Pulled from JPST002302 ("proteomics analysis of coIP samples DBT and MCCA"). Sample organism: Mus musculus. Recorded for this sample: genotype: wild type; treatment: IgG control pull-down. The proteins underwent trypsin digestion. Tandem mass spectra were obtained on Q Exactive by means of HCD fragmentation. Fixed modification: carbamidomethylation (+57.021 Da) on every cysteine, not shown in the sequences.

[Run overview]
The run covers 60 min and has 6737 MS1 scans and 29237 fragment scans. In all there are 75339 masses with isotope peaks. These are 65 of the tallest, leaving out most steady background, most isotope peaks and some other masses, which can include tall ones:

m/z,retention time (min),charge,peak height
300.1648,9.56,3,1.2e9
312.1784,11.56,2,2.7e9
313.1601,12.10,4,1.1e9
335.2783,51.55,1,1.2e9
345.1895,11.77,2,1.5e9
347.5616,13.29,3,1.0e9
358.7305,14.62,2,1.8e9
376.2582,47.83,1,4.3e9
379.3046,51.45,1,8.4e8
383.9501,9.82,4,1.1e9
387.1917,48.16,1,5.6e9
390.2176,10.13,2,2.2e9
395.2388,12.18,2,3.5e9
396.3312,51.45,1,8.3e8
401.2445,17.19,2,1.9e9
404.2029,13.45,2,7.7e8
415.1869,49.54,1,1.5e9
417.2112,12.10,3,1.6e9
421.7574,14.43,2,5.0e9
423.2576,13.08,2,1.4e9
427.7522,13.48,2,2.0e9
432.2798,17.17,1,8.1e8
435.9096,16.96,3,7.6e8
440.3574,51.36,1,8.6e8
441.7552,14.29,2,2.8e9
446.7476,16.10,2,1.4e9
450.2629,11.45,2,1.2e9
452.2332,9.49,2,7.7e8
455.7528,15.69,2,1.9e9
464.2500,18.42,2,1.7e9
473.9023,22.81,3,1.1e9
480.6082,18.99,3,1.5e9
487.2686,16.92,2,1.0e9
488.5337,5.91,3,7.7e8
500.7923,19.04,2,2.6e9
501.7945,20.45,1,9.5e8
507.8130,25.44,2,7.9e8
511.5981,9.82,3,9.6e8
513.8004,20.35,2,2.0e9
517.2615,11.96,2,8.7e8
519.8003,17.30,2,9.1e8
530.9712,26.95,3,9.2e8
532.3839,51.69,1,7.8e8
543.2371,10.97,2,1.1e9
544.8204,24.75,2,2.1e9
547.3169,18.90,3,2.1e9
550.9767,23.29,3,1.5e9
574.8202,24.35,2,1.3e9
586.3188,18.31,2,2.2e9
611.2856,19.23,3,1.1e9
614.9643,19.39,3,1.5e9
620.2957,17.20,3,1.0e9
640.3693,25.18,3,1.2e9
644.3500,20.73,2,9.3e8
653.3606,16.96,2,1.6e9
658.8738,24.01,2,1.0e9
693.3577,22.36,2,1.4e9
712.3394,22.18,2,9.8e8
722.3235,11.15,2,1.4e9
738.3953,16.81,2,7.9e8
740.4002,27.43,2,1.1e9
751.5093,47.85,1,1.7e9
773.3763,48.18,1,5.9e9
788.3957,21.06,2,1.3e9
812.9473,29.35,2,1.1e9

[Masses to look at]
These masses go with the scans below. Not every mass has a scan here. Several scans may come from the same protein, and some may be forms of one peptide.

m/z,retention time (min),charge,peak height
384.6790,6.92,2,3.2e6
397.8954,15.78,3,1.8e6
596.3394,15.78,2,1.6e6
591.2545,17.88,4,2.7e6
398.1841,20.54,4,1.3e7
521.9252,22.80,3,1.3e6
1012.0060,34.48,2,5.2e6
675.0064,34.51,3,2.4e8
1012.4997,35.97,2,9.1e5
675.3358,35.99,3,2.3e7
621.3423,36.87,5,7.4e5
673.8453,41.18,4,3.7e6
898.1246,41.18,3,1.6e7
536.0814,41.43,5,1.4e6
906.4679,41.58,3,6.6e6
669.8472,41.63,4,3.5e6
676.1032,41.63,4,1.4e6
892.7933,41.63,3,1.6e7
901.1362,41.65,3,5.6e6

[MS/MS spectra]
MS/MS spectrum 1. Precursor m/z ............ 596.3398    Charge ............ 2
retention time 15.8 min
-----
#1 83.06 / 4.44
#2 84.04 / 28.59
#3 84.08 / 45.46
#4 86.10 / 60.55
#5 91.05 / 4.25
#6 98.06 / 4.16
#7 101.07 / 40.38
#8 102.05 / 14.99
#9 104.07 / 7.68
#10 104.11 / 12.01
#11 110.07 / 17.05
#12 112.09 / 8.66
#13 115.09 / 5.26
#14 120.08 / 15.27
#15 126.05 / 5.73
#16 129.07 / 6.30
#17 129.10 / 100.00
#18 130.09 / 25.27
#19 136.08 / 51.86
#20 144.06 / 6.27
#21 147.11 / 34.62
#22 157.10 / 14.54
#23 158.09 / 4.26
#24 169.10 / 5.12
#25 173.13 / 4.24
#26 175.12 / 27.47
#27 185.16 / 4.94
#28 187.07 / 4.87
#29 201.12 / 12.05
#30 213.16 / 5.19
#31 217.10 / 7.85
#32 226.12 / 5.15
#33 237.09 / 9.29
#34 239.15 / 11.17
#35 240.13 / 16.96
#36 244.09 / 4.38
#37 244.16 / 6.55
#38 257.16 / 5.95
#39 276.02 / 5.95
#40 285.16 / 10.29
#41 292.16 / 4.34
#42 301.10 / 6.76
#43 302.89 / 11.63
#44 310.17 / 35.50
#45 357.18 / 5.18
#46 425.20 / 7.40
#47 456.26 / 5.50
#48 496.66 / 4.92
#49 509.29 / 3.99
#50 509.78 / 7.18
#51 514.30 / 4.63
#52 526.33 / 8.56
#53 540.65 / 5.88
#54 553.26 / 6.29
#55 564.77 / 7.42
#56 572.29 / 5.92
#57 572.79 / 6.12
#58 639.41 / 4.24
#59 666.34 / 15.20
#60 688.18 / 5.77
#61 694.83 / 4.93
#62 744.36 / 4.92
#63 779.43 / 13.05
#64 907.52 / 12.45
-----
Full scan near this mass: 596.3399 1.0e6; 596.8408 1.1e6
Suggested sequence: GVQKILQDYK 0.99
Source protein: ATP synthase F(1) complex catalytic subunit beta, mitochondrial (Atp5f1b, P56480)
Fragment ions:
- y1, 147.11
- y2, 310.17
- y3, 425.20
- y4, 553.26
- y5, 666.34
- y6, 779.43
- y7, 907.52
- b2, 157.10
- b3, 285.16
- b5, 526.33
- b6, 639.41
- y1-NH3, 130.09
- y2-H2O, 292.16
- y8-H2O^2+, 509.29
- y8-NH3^2+, 509.78
- a2, 129.10
- a3, 257.16
- internal-QD, 244.09
- internal-LQD, 357.18
- Q-NH3 immonium, 84.04
- K-NH3 immonium, 84.08
- L/I immonium, 86.10
- Q immonium, 101.07
- Y immonium, 136.08

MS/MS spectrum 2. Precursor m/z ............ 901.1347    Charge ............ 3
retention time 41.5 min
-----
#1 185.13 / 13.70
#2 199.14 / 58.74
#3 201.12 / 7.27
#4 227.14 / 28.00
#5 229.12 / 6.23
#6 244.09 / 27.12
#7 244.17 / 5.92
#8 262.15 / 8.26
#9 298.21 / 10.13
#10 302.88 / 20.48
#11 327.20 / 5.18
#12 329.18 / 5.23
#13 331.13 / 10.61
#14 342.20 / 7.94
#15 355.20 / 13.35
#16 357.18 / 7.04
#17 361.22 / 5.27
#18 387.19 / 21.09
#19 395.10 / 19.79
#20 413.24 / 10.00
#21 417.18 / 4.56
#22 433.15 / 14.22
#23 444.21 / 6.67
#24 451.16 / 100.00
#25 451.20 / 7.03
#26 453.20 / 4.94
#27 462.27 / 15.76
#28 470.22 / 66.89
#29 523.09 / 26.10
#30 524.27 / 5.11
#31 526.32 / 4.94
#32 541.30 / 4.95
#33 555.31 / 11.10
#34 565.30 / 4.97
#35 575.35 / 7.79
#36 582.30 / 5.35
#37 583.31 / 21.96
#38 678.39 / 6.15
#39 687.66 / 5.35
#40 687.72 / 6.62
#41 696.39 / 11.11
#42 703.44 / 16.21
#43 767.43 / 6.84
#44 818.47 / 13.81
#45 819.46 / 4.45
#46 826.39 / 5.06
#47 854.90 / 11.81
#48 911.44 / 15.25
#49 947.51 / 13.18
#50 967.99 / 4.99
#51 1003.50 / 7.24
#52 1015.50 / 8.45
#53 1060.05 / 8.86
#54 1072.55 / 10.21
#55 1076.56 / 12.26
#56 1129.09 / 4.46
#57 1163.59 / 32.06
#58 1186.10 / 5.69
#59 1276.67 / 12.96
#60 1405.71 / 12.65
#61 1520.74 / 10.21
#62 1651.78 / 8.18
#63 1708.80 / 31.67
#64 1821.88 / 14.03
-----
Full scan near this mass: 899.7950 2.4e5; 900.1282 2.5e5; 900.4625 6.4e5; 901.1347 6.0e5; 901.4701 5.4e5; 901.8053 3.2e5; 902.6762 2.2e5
Suggested sequence: (+26)-SLQDIIAILGMDELSEEDKLTVSR 0.80; something unlisted 0.20
Source protein: ATP synthase F(1) complex catalytic subunit beta, mitochondrial (Atp5f1b, P56480), if the peptide is right
Fragment ions:
- y2, 262.15
- y3, 361.22
- y4, 462.27
- y5, 575.35
- y6, 703.44
- y7, 818.47
- y8, 947.51
- y9, 1076.56
- y10, 1163.59
- y10^2+, 582.30
- y11, 1276.67
- y12, 1405.71
- y13, 1520.74
- y14, 1651.78
- y14^2+, 826.39
- y15, 1708.80
- y15^2+, 854.90
- y16, 1821.88
- y16^2+, 911.44
- y17^2+, 967.99
- y18^2+, 1003.50
- y19^2+, 1060.05
- b2, 227.14
- b3, 355.20
- b4, 470.22
- b5, 583.31
- b6, 696.39
- b7, 767.43
- b4-NH3, 453.20
- b6-H2O, 678.39
- a2, 199.14
- a3, 327.20
- a5, 555.31
- internal-IA, 185.13
- internal-LS, 201.12
- internal-DI, 229.12
- internal-QD, 244.09
- internal-IIA, 298.21
- internal-DII, 342.20
- internal-LQD, 357.18
- internal-DIIA, 413.24
- internal-LGMD, 417.18

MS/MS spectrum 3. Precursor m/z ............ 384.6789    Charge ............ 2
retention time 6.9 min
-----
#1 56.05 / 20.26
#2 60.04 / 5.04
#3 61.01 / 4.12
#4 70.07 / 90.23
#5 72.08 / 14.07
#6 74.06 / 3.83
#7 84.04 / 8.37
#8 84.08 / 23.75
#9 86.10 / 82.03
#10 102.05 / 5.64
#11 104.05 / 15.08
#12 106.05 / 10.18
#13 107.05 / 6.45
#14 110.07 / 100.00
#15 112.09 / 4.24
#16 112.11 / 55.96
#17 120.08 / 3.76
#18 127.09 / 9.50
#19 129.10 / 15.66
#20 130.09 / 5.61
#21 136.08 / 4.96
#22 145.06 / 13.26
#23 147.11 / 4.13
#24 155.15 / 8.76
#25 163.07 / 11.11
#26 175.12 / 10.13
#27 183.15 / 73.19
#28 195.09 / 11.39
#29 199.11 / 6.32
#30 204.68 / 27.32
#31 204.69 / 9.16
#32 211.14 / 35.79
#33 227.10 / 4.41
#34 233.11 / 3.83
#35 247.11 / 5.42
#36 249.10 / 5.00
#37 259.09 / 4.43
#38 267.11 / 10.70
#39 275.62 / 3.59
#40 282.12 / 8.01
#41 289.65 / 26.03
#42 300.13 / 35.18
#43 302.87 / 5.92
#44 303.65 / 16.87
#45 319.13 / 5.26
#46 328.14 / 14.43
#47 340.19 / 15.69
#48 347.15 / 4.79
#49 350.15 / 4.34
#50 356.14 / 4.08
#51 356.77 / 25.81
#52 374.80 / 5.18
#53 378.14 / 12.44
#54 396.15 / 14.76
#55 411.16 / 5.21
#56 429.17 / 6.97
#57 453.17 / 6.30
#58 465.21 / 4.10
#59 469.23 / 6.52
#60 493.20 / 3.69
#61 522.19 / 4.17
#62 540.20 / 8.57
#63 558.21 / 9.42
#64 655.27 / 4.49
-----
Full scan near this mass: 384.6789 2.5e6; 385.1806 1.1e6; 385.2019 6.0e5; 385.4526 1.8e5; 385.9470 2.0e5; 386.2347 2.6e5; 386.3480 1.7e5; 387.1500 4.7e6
Suggested sequence: unassigned

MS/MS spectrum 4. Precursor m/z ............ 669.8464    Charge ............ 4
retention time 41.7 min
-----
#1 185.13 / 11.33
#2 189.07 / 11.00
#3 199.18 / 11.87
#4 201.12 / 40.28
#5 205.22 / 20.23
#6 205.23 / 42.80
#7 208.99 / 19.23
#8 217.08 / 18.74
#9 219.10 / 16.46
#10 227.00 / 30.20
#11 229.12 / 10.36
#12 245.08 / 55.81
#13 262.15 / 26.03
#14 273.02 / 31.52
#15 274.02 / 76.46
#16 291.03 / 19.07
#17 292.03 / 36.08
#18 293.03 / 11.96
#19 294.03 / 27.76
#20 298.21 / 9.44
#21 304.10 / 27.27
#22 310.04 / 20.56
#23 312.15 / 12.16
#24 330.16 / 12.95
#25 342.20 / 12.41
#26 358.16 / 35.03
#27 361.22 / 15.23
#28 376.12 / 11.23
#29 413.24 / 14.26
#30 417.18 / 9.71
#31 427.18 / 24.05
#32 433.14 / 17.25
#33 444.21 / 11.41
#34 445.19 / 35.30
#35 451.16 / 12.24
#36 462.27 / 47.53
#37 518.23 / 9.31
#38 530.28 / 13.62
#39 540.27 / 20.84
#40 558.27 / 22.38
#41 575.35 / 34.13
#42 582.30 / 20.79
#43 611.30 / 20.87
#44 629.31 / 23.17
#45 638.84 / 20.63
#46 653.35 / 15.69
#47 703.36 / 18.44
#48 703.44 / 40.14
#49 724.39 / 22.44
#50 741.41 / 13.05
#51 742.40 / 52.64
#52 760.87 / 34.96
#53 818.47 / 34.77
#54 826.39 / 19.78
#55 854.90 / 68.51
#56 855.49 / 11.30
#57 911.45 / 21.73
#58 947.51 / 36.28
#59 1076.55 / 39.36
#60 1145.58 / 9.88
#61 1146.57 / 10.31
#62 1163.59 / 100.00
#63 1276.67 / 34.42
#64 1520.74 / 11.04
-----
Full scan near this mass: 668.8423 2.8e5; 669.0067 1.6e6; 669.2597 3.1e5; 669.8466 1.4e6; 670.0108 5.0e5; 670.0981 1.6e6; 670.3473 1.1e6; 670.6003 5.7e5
Suggested sequence: SLQ(deam)DIIAILGMDELSEEDKLTVSR 0.98
Source protein: ATP synthase F(1) complex catalytic subunit beta, mitochondrial (Atp5f1b, P56480)
Fragment ions:
- y2, 262.15
- y3, 361.22
- y4, 462.27
- y5, 575.35
- y6, 703.44
- y7, 818.47
- y8, 947.51
- y9, 1076.55
- y10, 1163.59
- y10^2+, 582.30
- y11, 1276.67
- y11^2+, 638.84
- y12^2+, 703.36
- y13, 1520.74
- y13^2+, 760.87
- y14^2+, 826.39
- y15^2+, 854.90
- y16^2+, 911.45
- b2, 201.12
- b3, 330.16
- b4, 445.19
- b5, 558.27
- b7, 742.40
- b8, 855.49
- y10-H2O, 1145.58
- b3-H2O, 312.15
- b4-H2O, 427.18
- b5-H2O, 540.27
- b6-H2O, 653.35
- b7-H2O, 724.39
- a5, 530.28
- internal-IA, 185.13
- internal-GM, 189.07
- internal-SE, 217.08
- internal-DI, 229.12
- internal-Q(deam)D, 245.08
- internal-IIA, 298.21
- internal-GMD, 304.10
- internal-DII, 342.20
- internal-LQ(deam)D, 358.16
- internal-MDE, 376.12
- internal-DIIA, 413.24
- internal-LGMD, 417.18
- internal-GMDE, 433.14

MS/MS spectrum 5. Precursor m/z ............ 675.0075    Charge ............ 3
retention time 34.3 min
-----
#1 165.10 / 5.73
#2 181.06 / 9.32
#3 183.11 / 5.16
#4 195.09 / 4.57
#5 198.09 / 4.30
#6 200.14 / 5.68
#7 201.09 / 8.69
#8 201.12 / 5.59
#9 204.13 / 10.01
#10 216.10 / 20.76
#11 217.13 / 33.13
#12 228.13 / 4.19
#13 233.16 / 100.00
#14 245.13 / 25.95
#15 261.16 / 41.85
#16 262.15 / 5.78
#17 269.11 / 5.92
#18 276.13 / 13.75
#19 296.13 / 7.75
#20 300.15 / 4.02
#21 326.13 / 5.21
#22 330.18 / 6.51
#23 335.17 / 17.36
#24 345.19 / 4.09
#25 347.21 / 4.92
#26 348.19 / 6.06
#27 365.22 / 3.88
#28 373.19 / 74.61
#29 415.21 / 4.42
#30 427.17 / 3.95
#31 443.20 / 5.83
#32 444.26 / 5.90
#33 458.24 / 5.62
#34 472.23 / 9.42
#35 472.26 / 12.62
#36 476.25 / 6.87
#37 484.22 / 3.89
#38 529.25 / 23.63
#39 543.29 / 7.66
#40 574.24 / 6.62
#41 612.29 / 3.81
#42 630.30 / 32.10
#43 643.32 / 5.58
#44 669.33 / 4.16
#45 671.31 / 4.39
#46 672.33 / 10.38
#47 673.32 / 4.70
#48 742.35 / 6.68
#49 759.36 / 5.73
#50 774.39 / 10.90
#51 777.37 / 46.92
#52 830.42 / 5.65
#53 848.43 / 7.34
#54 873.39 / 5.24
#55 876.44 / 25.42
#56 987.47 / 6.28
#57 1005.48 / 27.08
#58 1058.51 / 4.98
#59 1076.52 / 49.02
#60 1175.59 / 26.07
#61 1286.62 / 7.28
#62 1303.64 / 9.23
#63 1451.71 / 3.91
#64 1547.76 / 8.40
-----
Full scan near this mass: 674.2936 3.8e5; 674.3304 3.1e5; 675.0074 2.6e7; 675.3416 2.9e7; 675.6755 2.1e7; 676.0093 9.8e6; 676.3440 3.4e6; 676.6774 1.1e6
Suggested sequence: FLSQPFQVAEVFTGHMGK 0.99
Source protein: ATP synthase F(1) complex catalytic subunit beta, mitochondrial (Atp5f1b, P56480)
Fragment ions:
- y2, 204.13
- y3, 335.17
- y4, 472.23
- y5, 529.25
- y6, 630.30
- y7, 777.37
- y8, 876.44
- y9, 1005.48
- y10, 1076.52
- y11, 1175.59
- y12, 1303.64
- y14, 1547.76
- y14^2+, 774.39
- b2, 261.16
- b3, 348.19
- b4, 476.25
- b7, 848.43
- y6-H2O, 612.29
- y7-H2O, 759.36
- y9-H2O, 987.47
- y10-H2O, 1058.51
- y12-NH3, 1286.62
- y12-H2O^2+, 643.32
- b3-H2O, 330.18
- b4-H2O, 458.24
- b7-H2O, 830.42
- a2, 233.16
- precursor-NH3^3+, 669.33
- internal-LS-H2O, 183.11
- internal-GH, 195.09
- internal-SQ-H2O, 198.09
- internal-QV-CO, 200.14
- internal-AE, 201.09
- internal-LS, 201.12
- internal-SQ, 216.10
- internal-PF-CO, 217.13
- internal-QV, 228.13
- internal-PF, 245.13
- internal-HM, 269.11
- internal-FQ, 276.13
- internal-TGH, 296.13
- internal-VAE, 300.15
- internal-GHM, 326.13
- internal-QPF, 373.19
- internal-TGHM, 427.17
- internal-FTGH, 443.20
- internal-PFQV, 472.26
- internal-PFQVA, 543.29
- internal-PFQVAE, 672.33

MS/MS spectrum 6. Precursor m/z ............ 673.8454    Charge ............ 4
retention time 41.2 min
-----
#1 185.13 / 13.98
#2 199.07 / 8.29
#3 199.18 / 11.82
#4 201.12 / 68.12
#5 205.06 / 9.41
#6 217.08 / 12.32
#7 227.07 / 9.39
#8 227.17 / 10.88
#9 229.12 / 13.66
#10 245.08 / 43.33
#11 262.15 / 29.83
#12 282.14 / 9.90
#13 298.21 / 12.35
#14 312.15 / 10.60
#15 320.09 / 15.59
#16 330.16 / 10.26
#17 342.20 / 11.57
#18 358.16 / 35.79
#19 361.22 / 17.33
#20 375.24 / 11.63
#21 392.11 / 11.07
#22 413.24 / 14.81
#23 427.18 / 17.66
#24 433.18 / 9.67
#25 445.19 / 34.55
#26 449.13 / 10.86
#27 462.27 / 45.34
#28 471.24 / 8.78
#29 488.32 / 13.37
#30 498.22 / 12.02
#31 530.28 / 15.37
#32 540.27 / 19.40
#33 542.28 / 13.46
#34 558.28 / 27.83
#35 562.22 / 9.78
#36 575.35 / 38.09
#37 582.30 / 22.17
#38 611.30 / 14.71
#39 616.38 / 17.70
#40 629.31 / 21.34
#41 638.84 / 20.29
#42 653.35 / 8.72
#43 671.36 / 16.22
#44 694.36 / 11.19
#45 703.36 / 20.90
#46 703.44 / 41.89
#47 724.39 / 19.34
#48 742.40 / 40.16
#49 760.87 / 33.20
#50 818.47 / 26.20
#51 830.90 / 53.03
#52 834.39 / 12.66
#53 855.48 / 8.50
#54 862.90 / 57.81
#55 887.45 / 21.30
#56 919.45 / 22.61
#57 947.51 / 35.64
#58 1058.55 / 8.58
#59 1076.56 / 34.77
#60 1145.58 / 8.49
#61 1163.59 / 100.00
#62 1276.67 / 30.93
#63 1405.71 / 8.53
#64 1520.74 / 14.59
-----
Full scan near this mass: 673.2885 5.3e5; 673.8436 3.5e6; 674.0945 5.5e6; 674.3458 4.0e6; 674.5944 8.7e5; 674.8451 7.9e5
Relative to scan 4, this peptide measures about 16.00 Da heavier. The peaks in common include that scan's y9, y10, y10^2+, y11, y11^2+, y12^2+, y13 and y13^2+. Moved by the same mass, divided by the ion's charge: that scan's y14^2+ to 834.39, y15^2+ to 862.90, y16^2+ to 919.45.
Suggested sequence: SLQ(deam)DIIAILGM(ox)DELSEEDKLTVSR 0.99
Source protein: ATP synthase F(1) complex catalytic subunit beta, mitochondrial (Atp5f1b, P56480)
Fragment ions:
- y2, 262.15
- y3, 361.22
- y4, 462.27
- y5, 575.35
- y6, 703.44
- y7, 818.47
- y8, 947.51
- y9, 1076.56
- y10, 1163.59
- y10^2+, 582.30
- y11, 1276.67
- y11^2+, 638.84
- y12, 1405.71
- y12^2+, 703.36
- y13, 1520.74
- y13^2+, 760.87
- y14^2+, 834.39
- y15^2+, 862.90
- y16^2+, 919.45
- b2, 201.12
- b3, 330.16
- b4, 445.19
- b5, 558.28
- b6, 671.36
- b7, 742.40
- b8, 855.48
- y9-H2O, 1058.55
- y10-H2O, 1145.58
- y12-H2O^2+, 694.36
- y15-CH4SO^2+, 830.90
- y16-CH4SO^2+, 887.45
- b3-H2O, 312.15
- b4-H2O, 427.18
- b5-H2O, 540.27
- b6-H2O, 653.35
- b7-H2O, 724.39
- a5, 530.28
- internal-IA, 185.13
- internal-SE-H2O, 199.07
- internal-II-CO, 199.18
- internal-GM(ox), 205.06
- internal-SE, 217.08
- internal-II, 227.17
- internal-DI, 229.12
- internal-Q(deam)D, 245.08
- internal-IIA, 298.21
- internal-GM(ox)D, 320.09
- internal-DII, 342.20
- internal-LQ(deam)D, 358.16
- internal-M(ox)DE, 392.11
- internal-DIIA, 413.24
- internal-LGM(ox)D, 433.18
- internal-GM(ox)DE, 449.13
- internal-LQ(deam)DI, 471.24

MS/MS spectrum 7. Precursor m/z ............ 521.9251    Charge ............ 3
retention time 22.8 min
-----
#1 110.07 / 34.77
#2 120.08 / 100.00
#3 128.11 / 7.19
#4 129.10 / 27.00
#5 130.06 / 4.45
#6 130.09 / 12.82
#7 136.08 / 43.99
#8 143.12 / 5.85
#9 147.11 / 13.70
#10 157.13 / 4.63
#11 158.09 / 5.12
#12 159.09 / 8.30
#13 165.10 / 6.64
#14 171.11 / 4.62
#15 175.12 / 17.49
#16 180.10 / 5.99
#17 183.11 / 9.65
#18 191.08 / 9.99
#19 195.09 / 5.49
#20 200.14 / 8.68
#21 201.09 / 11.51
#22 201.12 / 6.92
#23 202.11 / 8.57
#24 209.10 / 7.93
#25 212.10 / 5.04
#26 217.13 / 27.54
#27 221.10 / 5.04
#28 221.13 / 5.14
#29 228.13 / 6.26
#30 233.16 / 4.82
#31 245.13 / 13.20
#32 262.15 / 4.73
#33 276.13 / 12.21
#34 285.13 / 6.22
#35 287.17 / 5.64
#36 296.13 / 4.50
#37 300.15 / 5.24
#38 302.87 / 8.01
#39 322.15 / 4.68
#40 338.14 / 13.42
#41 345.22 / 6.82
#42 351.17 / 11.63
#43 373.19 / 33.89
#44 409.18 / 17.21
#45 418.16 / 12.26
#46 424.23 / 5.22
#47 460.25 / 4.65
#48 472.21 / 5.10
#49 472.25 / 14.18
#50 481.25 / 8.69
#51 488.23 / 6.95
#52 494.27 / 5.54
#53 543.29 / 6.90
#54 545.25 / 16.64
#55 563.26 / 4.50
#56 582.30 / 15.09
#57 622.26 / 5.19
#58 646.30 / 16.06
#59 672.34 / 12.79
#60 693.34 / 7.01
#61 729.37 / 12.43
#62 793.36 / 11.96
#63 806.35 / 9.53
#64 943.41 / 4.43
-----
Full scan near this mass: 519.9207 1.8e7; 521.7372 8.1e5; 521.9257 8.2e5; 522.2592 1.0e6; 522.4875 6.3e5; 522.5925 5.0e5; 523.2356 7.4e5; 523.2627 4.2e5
Suggested sequence: PFQVAEVFTGHM(ox)GK 0.99
Source protein: ATP synthase F(1) complex catalytic subunit beta, mitochondrial (Atp5f1b, P56480)
Fragment ions:
- y1, 147.11
- y3, 351.17
- y4, 488.23
- y5, 545.25
- y6, 646.30
- y7, 793.36
- b2, 245.13
- b3, 373.19
- b4, 472.25
- b5, 543.29
- b6, 672.34
- y1-H2O, 129.10
- y1-NH3, 130.09
- y3-CH4SO, 287.17
- y4-CH4SO, 424.23
- y5-CH4SO, 481.25
- y6-CH4SO, 582.30
- y7-CH4SO, 729.37
- a2, 217.13
- internal-VA-CO, 143.12
- internal-VA, 171.11
- internal-GH, 195.09
- internal-QV-CO, 200.14
- internal-AE, 201.09
- internal-QV, 228.13
- internal-FQ, 276.13
- internal-TGH, 296.13
- internal-VAE, 300.15
- H immonium, 110.07
- F immonium, 120.08

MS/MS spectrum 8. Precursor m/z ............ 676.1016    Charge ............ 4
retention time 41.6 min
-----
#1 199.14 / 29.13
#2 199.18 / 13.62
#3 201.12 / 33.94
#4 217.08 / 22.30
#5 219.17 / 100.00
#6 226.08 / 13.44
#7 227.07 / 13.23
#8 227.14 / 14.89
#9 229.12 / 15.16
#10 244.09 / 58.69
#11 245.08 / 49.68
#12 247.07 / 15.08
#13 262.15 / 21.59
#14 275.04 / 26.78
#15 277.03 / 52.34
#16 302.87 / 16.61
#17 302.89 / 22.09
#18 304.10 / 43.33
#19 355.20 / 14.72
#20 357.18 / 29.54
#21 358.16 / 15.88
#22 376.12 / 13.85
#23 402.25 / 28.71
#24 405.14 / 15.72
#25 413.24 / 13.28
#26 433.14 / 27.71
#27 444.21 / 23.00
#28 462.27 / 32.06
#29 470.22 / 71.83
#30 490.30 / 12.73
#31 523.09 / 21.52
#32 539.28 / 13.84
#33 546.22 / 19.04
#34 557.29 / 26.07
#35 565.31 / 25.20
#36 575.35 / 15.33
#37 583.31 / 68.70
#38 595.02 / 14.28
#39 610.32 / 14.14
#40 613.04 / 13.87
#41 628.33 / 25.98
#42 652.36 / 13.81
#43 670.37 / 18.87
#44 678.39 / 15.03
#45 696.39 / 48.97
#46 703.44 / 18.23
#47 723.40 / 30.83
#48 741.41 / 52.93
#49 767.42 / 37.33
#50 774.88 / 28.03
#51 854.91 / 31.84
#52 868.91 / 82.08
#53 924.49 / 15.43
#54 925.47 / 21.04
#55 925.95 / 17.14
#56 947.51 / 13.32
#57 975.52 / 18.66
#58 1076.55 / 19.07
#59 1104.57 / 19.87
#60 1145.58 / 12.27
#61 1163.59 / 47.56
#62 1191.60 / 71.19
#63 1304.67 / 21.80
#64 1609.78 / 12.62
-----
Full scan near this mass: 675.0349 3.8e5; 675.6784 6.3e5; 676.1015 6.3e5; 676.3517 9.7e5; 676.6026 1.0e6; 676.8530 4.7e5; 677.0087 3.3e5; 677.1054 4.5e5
Against scan 4, the neutral mass is about 25.02 Da heavier. Shared peaks include that scan's y2, y4, y5, y6, y8, y9, y10 and y15^2+. Shifted by that mass: scan 4's b4 to 470.22, b5 to 583.31, b7 to 767.42.
Suggested sequence: (+26)-SLQDIIAILGMDELSEEDKLTVSR 0.85; something unlisted 0.15
Source protein: ATP synthase F(1) complex catalytic subunit beta, mitochondrial (Atp5f1b, P56480)
Fragment ions:
- y2, 262.15
- y4, 462.27
- y5, 575.35
- y6, 703.44
- y8, 947.51
- y9, 1076.55
- y10, 1163.59
- y15^2+, 854.91
- b2, 227.14
- b3, 355.20
- b4, 470.22
- b5, 583.31
- b6, 696.39
- b7, 767.42
- y10-H2O, 1145.58
- a2, 199.14
- internal-GMD, 304.10
- internal-LQD, 357.18
- internal-DEL, 358.16
- internal-MDE, 376.12
- internal-DIIA, 413.24
- internal-GMDE, 433.14

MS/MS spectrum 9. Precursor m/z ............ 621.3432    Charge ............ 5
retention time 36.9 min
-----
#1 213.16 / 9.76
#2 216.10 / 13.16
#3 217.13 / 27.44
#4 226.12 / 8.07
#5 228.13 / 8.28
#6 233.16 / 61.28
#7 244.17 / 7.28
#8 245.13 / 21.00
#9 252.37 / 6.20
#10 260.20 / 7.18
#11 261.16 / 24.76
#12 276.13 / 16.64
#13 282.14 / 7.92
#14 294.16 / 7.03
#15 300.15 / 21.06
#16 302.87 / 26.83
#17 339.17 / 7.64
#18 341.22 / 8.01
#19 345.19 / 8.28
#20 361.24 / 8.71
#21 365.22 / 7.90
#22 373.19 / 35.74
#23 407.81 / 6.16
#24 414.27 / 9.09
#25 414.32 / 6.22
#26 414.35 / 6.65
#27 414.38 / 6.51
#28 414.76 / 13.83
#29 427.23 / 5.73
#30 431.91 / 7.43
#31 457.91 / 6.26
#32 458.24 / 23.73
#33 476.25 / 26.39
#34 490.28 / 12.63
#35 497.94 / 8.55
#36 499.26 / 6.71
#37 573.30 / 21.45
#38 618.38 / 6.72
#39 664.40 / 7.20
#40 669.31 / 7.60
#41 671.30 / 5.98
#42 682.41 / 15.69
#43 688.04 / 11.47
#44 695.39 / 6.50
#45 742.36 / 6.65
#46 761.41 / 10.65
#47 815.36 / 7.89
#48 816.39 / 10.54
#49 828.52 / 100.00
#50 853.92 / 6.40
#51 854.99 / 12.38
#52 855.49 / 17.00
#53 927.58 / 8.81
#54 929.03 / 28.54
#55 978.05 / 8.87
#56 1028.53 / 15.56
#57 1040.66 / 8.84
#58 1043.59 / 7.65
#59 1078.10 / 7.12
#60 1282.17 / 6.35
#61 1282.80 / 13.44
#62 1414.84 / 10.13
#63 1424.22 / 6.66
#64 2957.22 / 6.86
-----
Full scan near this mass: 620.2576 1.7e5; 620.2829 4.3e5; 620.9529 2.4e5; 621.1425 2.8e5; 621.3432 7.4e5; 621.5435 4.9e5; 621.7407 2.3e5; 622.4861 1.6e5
Compared with scan 5, the neutral mass is about 1079.68 Da heavier. The peaks in common include scan 5's b2 and b4. Moved by the same mass: that scan's y3 to 1414.84 (y12 here).
Suggested sequence: FLSQPFQVAEVFTGHM(ox)GK(ac)LVPLKETIK 0.85; something unlisted 0.15
Source protein: ATP synthase F(1) complex catalytic subunit beta, mitochondrial (Atp5f1b, P56480)
Fragment ions:
- y2, 260.20
- y3, 361.24
- y4, 490.28
- y5, 618.38
- y7, 828.52
- y7^2+, 414.76
- y8, 927.58
- y9, 1040.66
- y12, 1414.84
- y15^2+, 855.49
- y16^2+, 929.03
- b2, 261.16
- b4, 476.25
- b5, 573.30
- b4-H2O, 458.24
- a2, 233.16
- internal-LV, 213.16
- internal-SQ, 216.10
- internal-PF-CO, 217.13
- internal-QP, 226.12
- internal-QV, 228.13
- internal-PF, 245.13
- internal-FQ, 276.13
- internal-VAE-H2O, 282.14
- internal-VAE, 300.15
- internal-GK(ac)L, 341.22
- internal-QPF, 373.19
- internal-PLKETI, 682.41

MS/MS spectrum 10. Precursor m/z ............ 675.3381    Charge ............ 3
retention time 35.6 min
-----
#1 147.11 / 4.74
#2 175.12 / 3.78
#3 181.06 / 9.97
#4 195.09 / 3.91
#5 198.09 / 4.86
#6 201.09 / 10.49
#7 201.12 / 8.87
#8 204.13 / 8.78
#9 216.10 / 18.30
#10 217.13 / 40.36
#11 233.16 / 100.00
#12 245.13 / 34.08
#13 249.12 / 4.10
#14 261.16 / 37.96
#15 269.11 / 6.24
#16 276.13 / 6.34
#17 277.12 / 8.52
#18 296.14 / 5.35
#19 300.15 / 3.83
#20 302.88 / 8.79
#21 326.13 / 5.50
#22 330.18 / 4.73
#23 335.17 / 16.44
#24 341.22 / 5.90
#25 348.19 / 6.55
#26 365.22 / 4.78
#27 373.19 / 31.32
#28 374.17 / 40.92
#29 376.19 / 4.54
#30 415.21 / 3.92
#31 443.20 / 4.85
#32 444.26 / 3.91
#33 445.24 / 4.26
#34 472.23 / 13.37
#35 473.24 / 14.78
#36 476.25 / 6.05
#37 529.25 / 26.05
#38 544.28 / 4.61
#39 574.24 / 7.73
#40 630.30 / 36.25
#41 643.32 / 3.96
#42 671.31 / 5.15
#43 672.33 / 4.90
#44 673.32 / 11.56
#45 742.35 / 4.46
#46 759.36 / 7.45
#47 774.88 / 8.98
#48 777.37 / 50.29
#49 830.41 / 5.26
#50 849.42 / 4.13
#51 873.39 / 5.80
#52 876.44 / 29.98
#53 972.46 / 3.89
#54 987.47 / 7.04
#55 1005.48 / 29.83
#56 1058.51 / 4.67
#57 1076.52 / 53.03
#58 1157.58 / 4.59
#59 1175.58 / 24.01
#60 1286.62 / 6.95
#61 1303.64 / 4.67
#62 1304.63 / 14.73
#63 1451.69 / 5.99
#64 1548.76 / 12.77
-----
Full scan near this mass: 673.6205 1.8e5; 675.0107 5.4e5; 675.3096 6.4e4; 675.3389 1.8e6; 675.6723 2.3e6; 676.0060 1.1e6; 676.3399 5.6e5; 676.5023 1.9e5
Compared with scan 5, the neutral mass is about 0.99 Da heavier. Shared peaks include scan 5's y4, y5, y6, y7, y8, y9, y10 and y11. Moved by the same mass, divided by the ion's charge: scan 5's b7 to 849.42, y12 to 1304.63, y14 to 1548.76, y14^2+ to 774.88.
Suggested sequence: FLSQPFQ(deam)VAEVFTGHMGK 0.95
Source protein: ATP synthase F(1) complex catalytic subunit beta, mitochondrial (Atp5f1b, P56480)
Fragment ions:
- y1, 147.11
- y2, 204.13
- y3, 335.17
- y4, 472.23
- y5, 529.25
- y6, 630.30
- y7, 777.37
- y8, 876.44
- y9, 1005.48
- y10, 1076.52
- y11, 1175.58
- y12, 1304.63
- y13, 1451.69
- y14, 1548.76
- y14^2+, 774.88
- b2, 261.16
- b3, 348.19
- b4, 476.25
- b7, 849.42
- y7-H2O, 759.36
- y9-H2O, 987.47
- y10-H2O, 1058.51
- y11-H2O, 1157.58
- y12-H2O, 1286.62
- b3-H2O, 330.18
- a2, 233.16
- internal-GH, 195.09
- internal-SQ-H2O, 198.09
- internal-AE, 201.09
- internal-LS, 201.12
- internal-SQ, 216.10
- internal-PF-CO, 217.13
- internal-PF, 245.13
- internal-FT, 249.12
- internal-HM, 269.11
- internal-FQ(deam), 277.12
- internal-TGH, 296.14
- internal-Q(deam)VA, 300.15
- internal-GHM, 326.13
- internal-QPF, 373.19
- internal-PFQ(deam), 374.17
- internal-FQ(deam)V, 376.19
- internal-FTGH, 443.20
- internal-PFQ(deam)V, 473.24
- internal-PFQ(deam)VA, 544.28
- internal-PFQ(deam)VAE, 673.32

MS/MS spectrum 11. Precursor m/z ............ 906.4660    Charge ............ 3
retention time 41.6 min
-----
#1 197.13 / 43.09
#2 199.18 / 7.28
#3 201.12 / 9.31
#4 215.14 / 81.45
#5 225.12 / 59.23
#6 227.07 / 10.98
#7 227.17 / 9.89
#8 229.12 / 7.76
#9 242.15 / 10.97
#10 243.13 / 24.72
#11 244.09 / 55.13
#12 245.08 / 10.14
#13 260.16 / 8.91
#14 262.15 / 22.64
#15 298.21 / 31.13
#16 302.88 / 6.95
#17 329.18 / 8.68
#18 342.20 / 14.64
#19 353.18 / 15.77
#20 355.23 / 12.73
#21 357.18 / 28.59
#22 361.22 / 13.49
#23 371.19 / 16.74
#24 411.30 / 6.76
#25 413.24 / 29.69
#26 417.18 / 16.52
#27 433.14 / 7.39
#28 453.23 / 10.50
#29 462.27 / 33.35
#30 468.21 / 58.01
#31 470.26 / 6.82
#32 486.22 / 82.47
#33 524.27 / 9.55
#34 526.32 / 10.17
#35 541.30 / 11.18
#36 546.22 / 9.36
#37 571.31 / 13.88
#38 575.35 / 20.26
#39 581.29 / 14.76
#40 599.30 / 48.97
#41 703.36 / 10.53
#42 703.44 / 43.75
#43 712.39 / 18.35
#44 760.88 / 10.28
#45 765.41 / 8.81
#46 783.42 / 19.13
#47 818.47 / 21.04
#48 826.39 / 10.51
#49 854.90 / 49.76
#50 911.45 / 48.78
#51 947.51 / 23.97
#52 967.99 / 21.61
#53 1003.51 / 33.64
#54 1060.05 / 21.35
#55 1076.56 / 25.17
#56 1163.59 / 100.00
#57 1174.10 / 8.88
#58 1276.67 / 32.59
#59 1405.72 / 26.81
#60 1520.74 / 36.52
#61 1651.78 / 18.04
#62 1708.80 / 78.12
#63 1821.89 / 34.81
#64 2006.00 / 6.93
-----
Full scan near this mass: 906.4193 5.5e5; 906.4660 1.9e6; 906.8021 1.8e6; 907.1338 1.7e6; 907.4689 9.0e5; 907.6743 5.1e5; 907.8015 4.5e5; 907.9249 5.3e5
Compared with scan 8, the neutral mass is about 16.00 Da heavier. Shared peaks include that scan's y2, y4, y5, y6, y8, y9, y10 and y15^2+. Shifted by that mass: that scan's b2 to 243.13, b3 to 371.19, b4 to 486.22, b5 to 599.30, b6 to 712.39.
Suggested sequence: (ac)-SLQDIIAILGMDELSEEDKLTVSR 0.85; something unlisted 0.15
Source protein: ATP synthase F(1) complex catalytic subunit beta, mitochondrial (Atp5f1b, P56480)
Fragment ions:
- y2, 262.15
- y3, 361.22
- y4, 462.27
- y5, 575.35
- y6, 703.44
- y7, 818.47
- y8, 947.51
- y9, 1076.56
- y10, 1163.59
- y11, 1276.67
- y12, 1405.72
- y12^2+, 703.36
- y13, 1520.74
- y13^2+, 760.88
- y14, 1651.78
- y14^2+, 826.39
- y15, 1708.80
- y15^2+, 854.90
- y16, 1821.89
- y16^2+, 911.45
- y17^2+, 967.99
- y18, 2006.00
- y18^2+, 1003.51
- y19^2+, 1060.05
- y21^2+, 1174.10
- b2, 243.13
- b3, 371.19
- b4, 486.22
- b5, 599.30
- b6, 712.39
- b7, 783.42
- b2-H2O, 225.12
- b3-H2O, 353.18
- b4-H2O, 468.21
- b5-H2O, 581.29
- b7-H2O, 765.41
- a2, 215.14
- a5, 571.31
- internal-II-CO, 199.18
- internal-LS, 201.12
- internal-DE-H2O, 227.07
- internal-II, 227.17
- internal-DI, 229.12
- internal-LQ, 242.15
- internal-QD, 244.09
- internal-DE, 245.08
- internal-IIA, 298.21
- internal-DII, 342.20
- internal-AILG, 355.23
- internal-LQD, 357.18
- internal-IIAI, 411.30
- internal-DIIA, 413.24
- internal-LGMD, 417.18
- internal-GMDE, 433.14
- internal-LQDI, 470.26

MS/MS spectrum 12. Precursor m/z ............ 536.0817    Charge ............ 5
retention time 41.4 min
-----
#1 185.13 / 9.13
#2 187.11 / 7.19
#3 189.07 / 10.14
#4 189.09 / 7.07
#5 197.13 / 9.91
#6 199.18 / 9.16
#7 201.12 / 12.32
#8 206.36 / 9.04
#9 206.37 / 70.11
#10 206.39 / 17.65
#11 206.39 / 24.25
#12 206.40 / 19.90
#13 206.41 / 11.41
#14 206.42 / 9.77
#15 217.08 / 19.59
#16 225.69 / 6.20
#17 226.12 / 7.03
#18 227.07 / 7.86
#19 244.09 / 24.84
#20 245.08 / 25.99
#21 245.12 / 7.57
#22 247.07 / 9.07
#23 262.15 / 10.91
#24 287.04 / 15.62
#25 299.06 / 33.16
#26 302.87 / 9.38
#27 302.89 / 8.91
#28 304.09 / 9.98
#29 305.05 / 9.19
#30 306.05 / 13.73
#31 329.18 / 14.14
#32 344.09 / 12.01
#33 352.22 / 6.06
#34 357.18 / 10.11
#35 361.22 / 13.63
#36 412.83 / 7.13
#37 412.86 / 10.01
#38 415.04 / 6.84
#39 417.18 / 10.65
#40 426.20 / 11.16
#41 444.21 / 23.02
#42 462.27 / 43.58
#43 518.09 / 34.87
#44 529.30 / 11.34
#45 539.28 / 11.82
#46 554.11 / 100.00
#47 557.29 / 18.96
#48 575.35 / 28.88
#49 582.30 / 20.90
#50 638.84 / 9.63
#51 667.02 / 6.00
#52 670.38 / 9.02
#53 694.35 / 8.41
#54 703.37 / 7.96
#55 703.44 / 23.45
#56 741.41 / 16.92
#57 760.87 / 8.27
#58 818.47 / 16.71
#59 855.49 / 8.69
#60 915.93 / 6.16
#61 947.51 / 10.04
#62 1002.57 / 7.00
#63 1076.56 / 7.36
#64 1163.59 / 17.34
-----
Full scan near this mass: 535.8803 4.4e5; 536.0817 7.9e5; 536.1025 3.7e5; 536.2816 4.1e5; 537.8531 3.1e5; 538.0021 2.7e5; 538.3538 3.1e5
Suggested sequence: SLQDIIAILGMDELSEEDKLTVSR selected as M+1 0.99
Source protein: ATP synthase F(1) complex catalytic subunit beta, mitochondrial (Atp5f1b, P56480)
Fragment ions:
- y2, 262.15
- y3, 361.22
- y4, 462.27
- y5, 575.35
- y6, 703.44
- y6^2+, 352.22
- y7, 818.47
- y8, 947.51
- y9, 1076.56
- y10, 1163.59
- y10^2+, 582.30
- y11^2+, 638.84
- y12^2+, 703.37
- y13^2+, 760.87
- b2, 201.12
- b3, 329.18
- b4, 444.21
- b5, 557.29
- b6, 670.38
- b7, 741.41
- y2-NH3, 245.12
- y12-H2O^2+, 694.35
- b4-H2O, 426.20
- b5-H2O, 539.28
- a5, 529.30
- internal-GMD, 304.09
- internal-LQD, 357.18
- internal-LGMD, 417.18

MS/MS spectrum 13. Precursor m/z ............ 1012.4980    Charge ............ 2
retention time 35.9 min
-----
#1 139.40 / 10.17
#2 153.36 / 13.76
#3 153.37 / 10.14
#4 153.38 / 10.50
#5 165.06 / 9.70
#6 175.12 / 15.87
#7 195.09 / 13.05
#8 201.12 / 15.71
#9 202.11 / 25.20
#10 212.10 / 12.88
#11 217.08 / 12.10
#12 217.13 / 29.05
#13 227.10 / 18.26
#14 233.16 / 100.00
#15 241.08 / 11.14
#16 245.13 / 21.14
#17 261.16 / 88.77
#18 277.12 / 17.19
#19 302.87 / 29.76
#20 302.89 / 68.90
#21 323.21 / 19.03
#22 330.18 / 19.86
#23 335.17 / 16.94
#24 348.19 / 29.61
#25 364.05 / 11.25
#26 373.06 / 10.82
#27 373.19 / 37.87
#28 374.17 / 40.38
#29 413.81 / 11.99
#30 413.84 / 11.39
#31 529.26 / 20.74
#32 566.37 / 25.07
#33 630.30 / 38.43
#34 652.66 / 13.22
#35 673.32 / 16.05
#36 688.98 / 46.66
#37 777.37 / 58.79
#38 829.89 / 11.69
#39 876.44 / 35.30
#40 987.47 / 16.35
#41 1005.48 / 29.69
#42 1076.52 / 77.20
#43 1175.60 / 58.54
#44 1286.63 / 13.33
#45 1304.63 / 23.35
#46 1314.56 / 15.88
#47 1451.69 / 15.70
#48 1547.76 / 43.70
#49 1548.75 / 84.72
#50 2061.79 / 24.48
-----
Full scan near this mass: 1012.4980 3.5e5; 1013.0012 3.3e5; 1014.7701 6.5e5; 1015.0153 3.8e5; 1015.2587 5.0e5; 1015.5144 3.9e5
Same neutral mass as scan 10, in a different charge state and at about the same time. Shared peaks include that scan's y6, y7, y8, y9, y10, y12, y13 and y14.
Suggested sequence: FLSQPFQ(deam)VAEVFTGHMGK 0.98
Source protein: ATP synthase F(1) complex catalytic subunit beta, mitochondrial (Atp5f1b, P56480)
Fragment ions:
- y3, 335.17
- y5, 529.26
- y6, 630.30
- y7, 777.37
- y8, 876.44
- y9, 1005.48
- y10, 1076.52
- y12, 1304.63
- y13, 1451.69
- y14, 1548.75
- b2, 261.16
- b3, 348.19
- y9-H2O, 987.47
- y12-H2O, 1286.63
- b3-H2O, 330.18
- a2, 233.16
- internal-GH, 195.09
- internal-LS, 201.12
- internal-PF-CO, 217.13
- internal-PF, 245.13
- internal-FQ(deam), 277.12
- internal-QPF, 373.19
- internal-PFQ(deam), 374.17
- internal-PFQ(deam)VAE, 673.32

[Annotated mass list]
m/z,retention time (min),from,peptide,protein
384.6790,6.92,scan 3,no label,-
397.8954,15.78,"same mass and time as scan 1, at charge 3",GVQKILQDYK,Atp5f1b
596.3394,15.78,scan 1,GVQKILQDYK,Atp5f1b
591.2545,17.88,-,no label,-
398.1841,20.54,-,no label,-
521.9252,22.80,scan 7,PFQVAEVFTGHM(ox)GK,Atp5f1b
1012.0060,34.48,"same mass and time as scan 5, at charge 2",FLSQPFQVAEVFTGHMGK,Atp5f1b
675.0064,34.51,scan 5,FLSQPFQVAEVFTGHMGK,Atp5f1b
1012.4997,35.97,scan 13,FLSQPFQ(deam)VAEVFTGHMGK,Atp5f1b
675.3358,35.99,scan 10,FLSQPFQ(deam)VAEVFTGHMGK,Atp5f1b
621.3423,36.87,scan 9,FLSQPFQVAEVFTGHM(ox)GK(ac)LVPLKETIK,Atp5f1b
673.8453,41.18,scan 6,SLQ(deam)DIIAILGM(ox)DELSEEDKLTVSR,Atp5f1b
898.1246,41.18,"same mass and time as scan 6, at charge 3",SLQ(deam)DIIAILGM(ox)DELSEEDKLTVSR,Atp5f1b
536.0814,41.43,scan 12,SLQDIIAILGMDELSEEDKLTVSR selected as M+1,Atp5f1b
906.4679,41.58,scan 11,(ac)-SLQDIIAILGMDELSEEDKLTVSR,Atp5f1b
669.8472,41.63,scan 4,SLQ(deam)DIIAILGMDELSEEDKLTVSR,Atp5f1b
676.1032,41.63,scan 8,(+26)-SLQDIIAILGMDELSEEDKLTVSR,Atp5f1b
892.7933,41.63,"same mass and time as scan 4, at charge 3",SLQ(deam)DIIAILGMDELSEEDKLTVSR,Atp5f1b
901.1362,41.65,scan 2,(+26)-SLQDIIAILGMDELSEEDKLTVSR (uncertain),"Atp5f1b, if the peptide is right"

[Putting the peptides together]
- Scans 1, 4, 5, 6, 7, 8, 9, 10, 11, 12 and 13: 5 peptides of ATP synthase F(1) complex catalytic subunit beta, mitochondrial (Atp5f1b, P56480). These scans cover residues 423-456 and 463-489 of its 529 residues. Scan 2 may belong here too.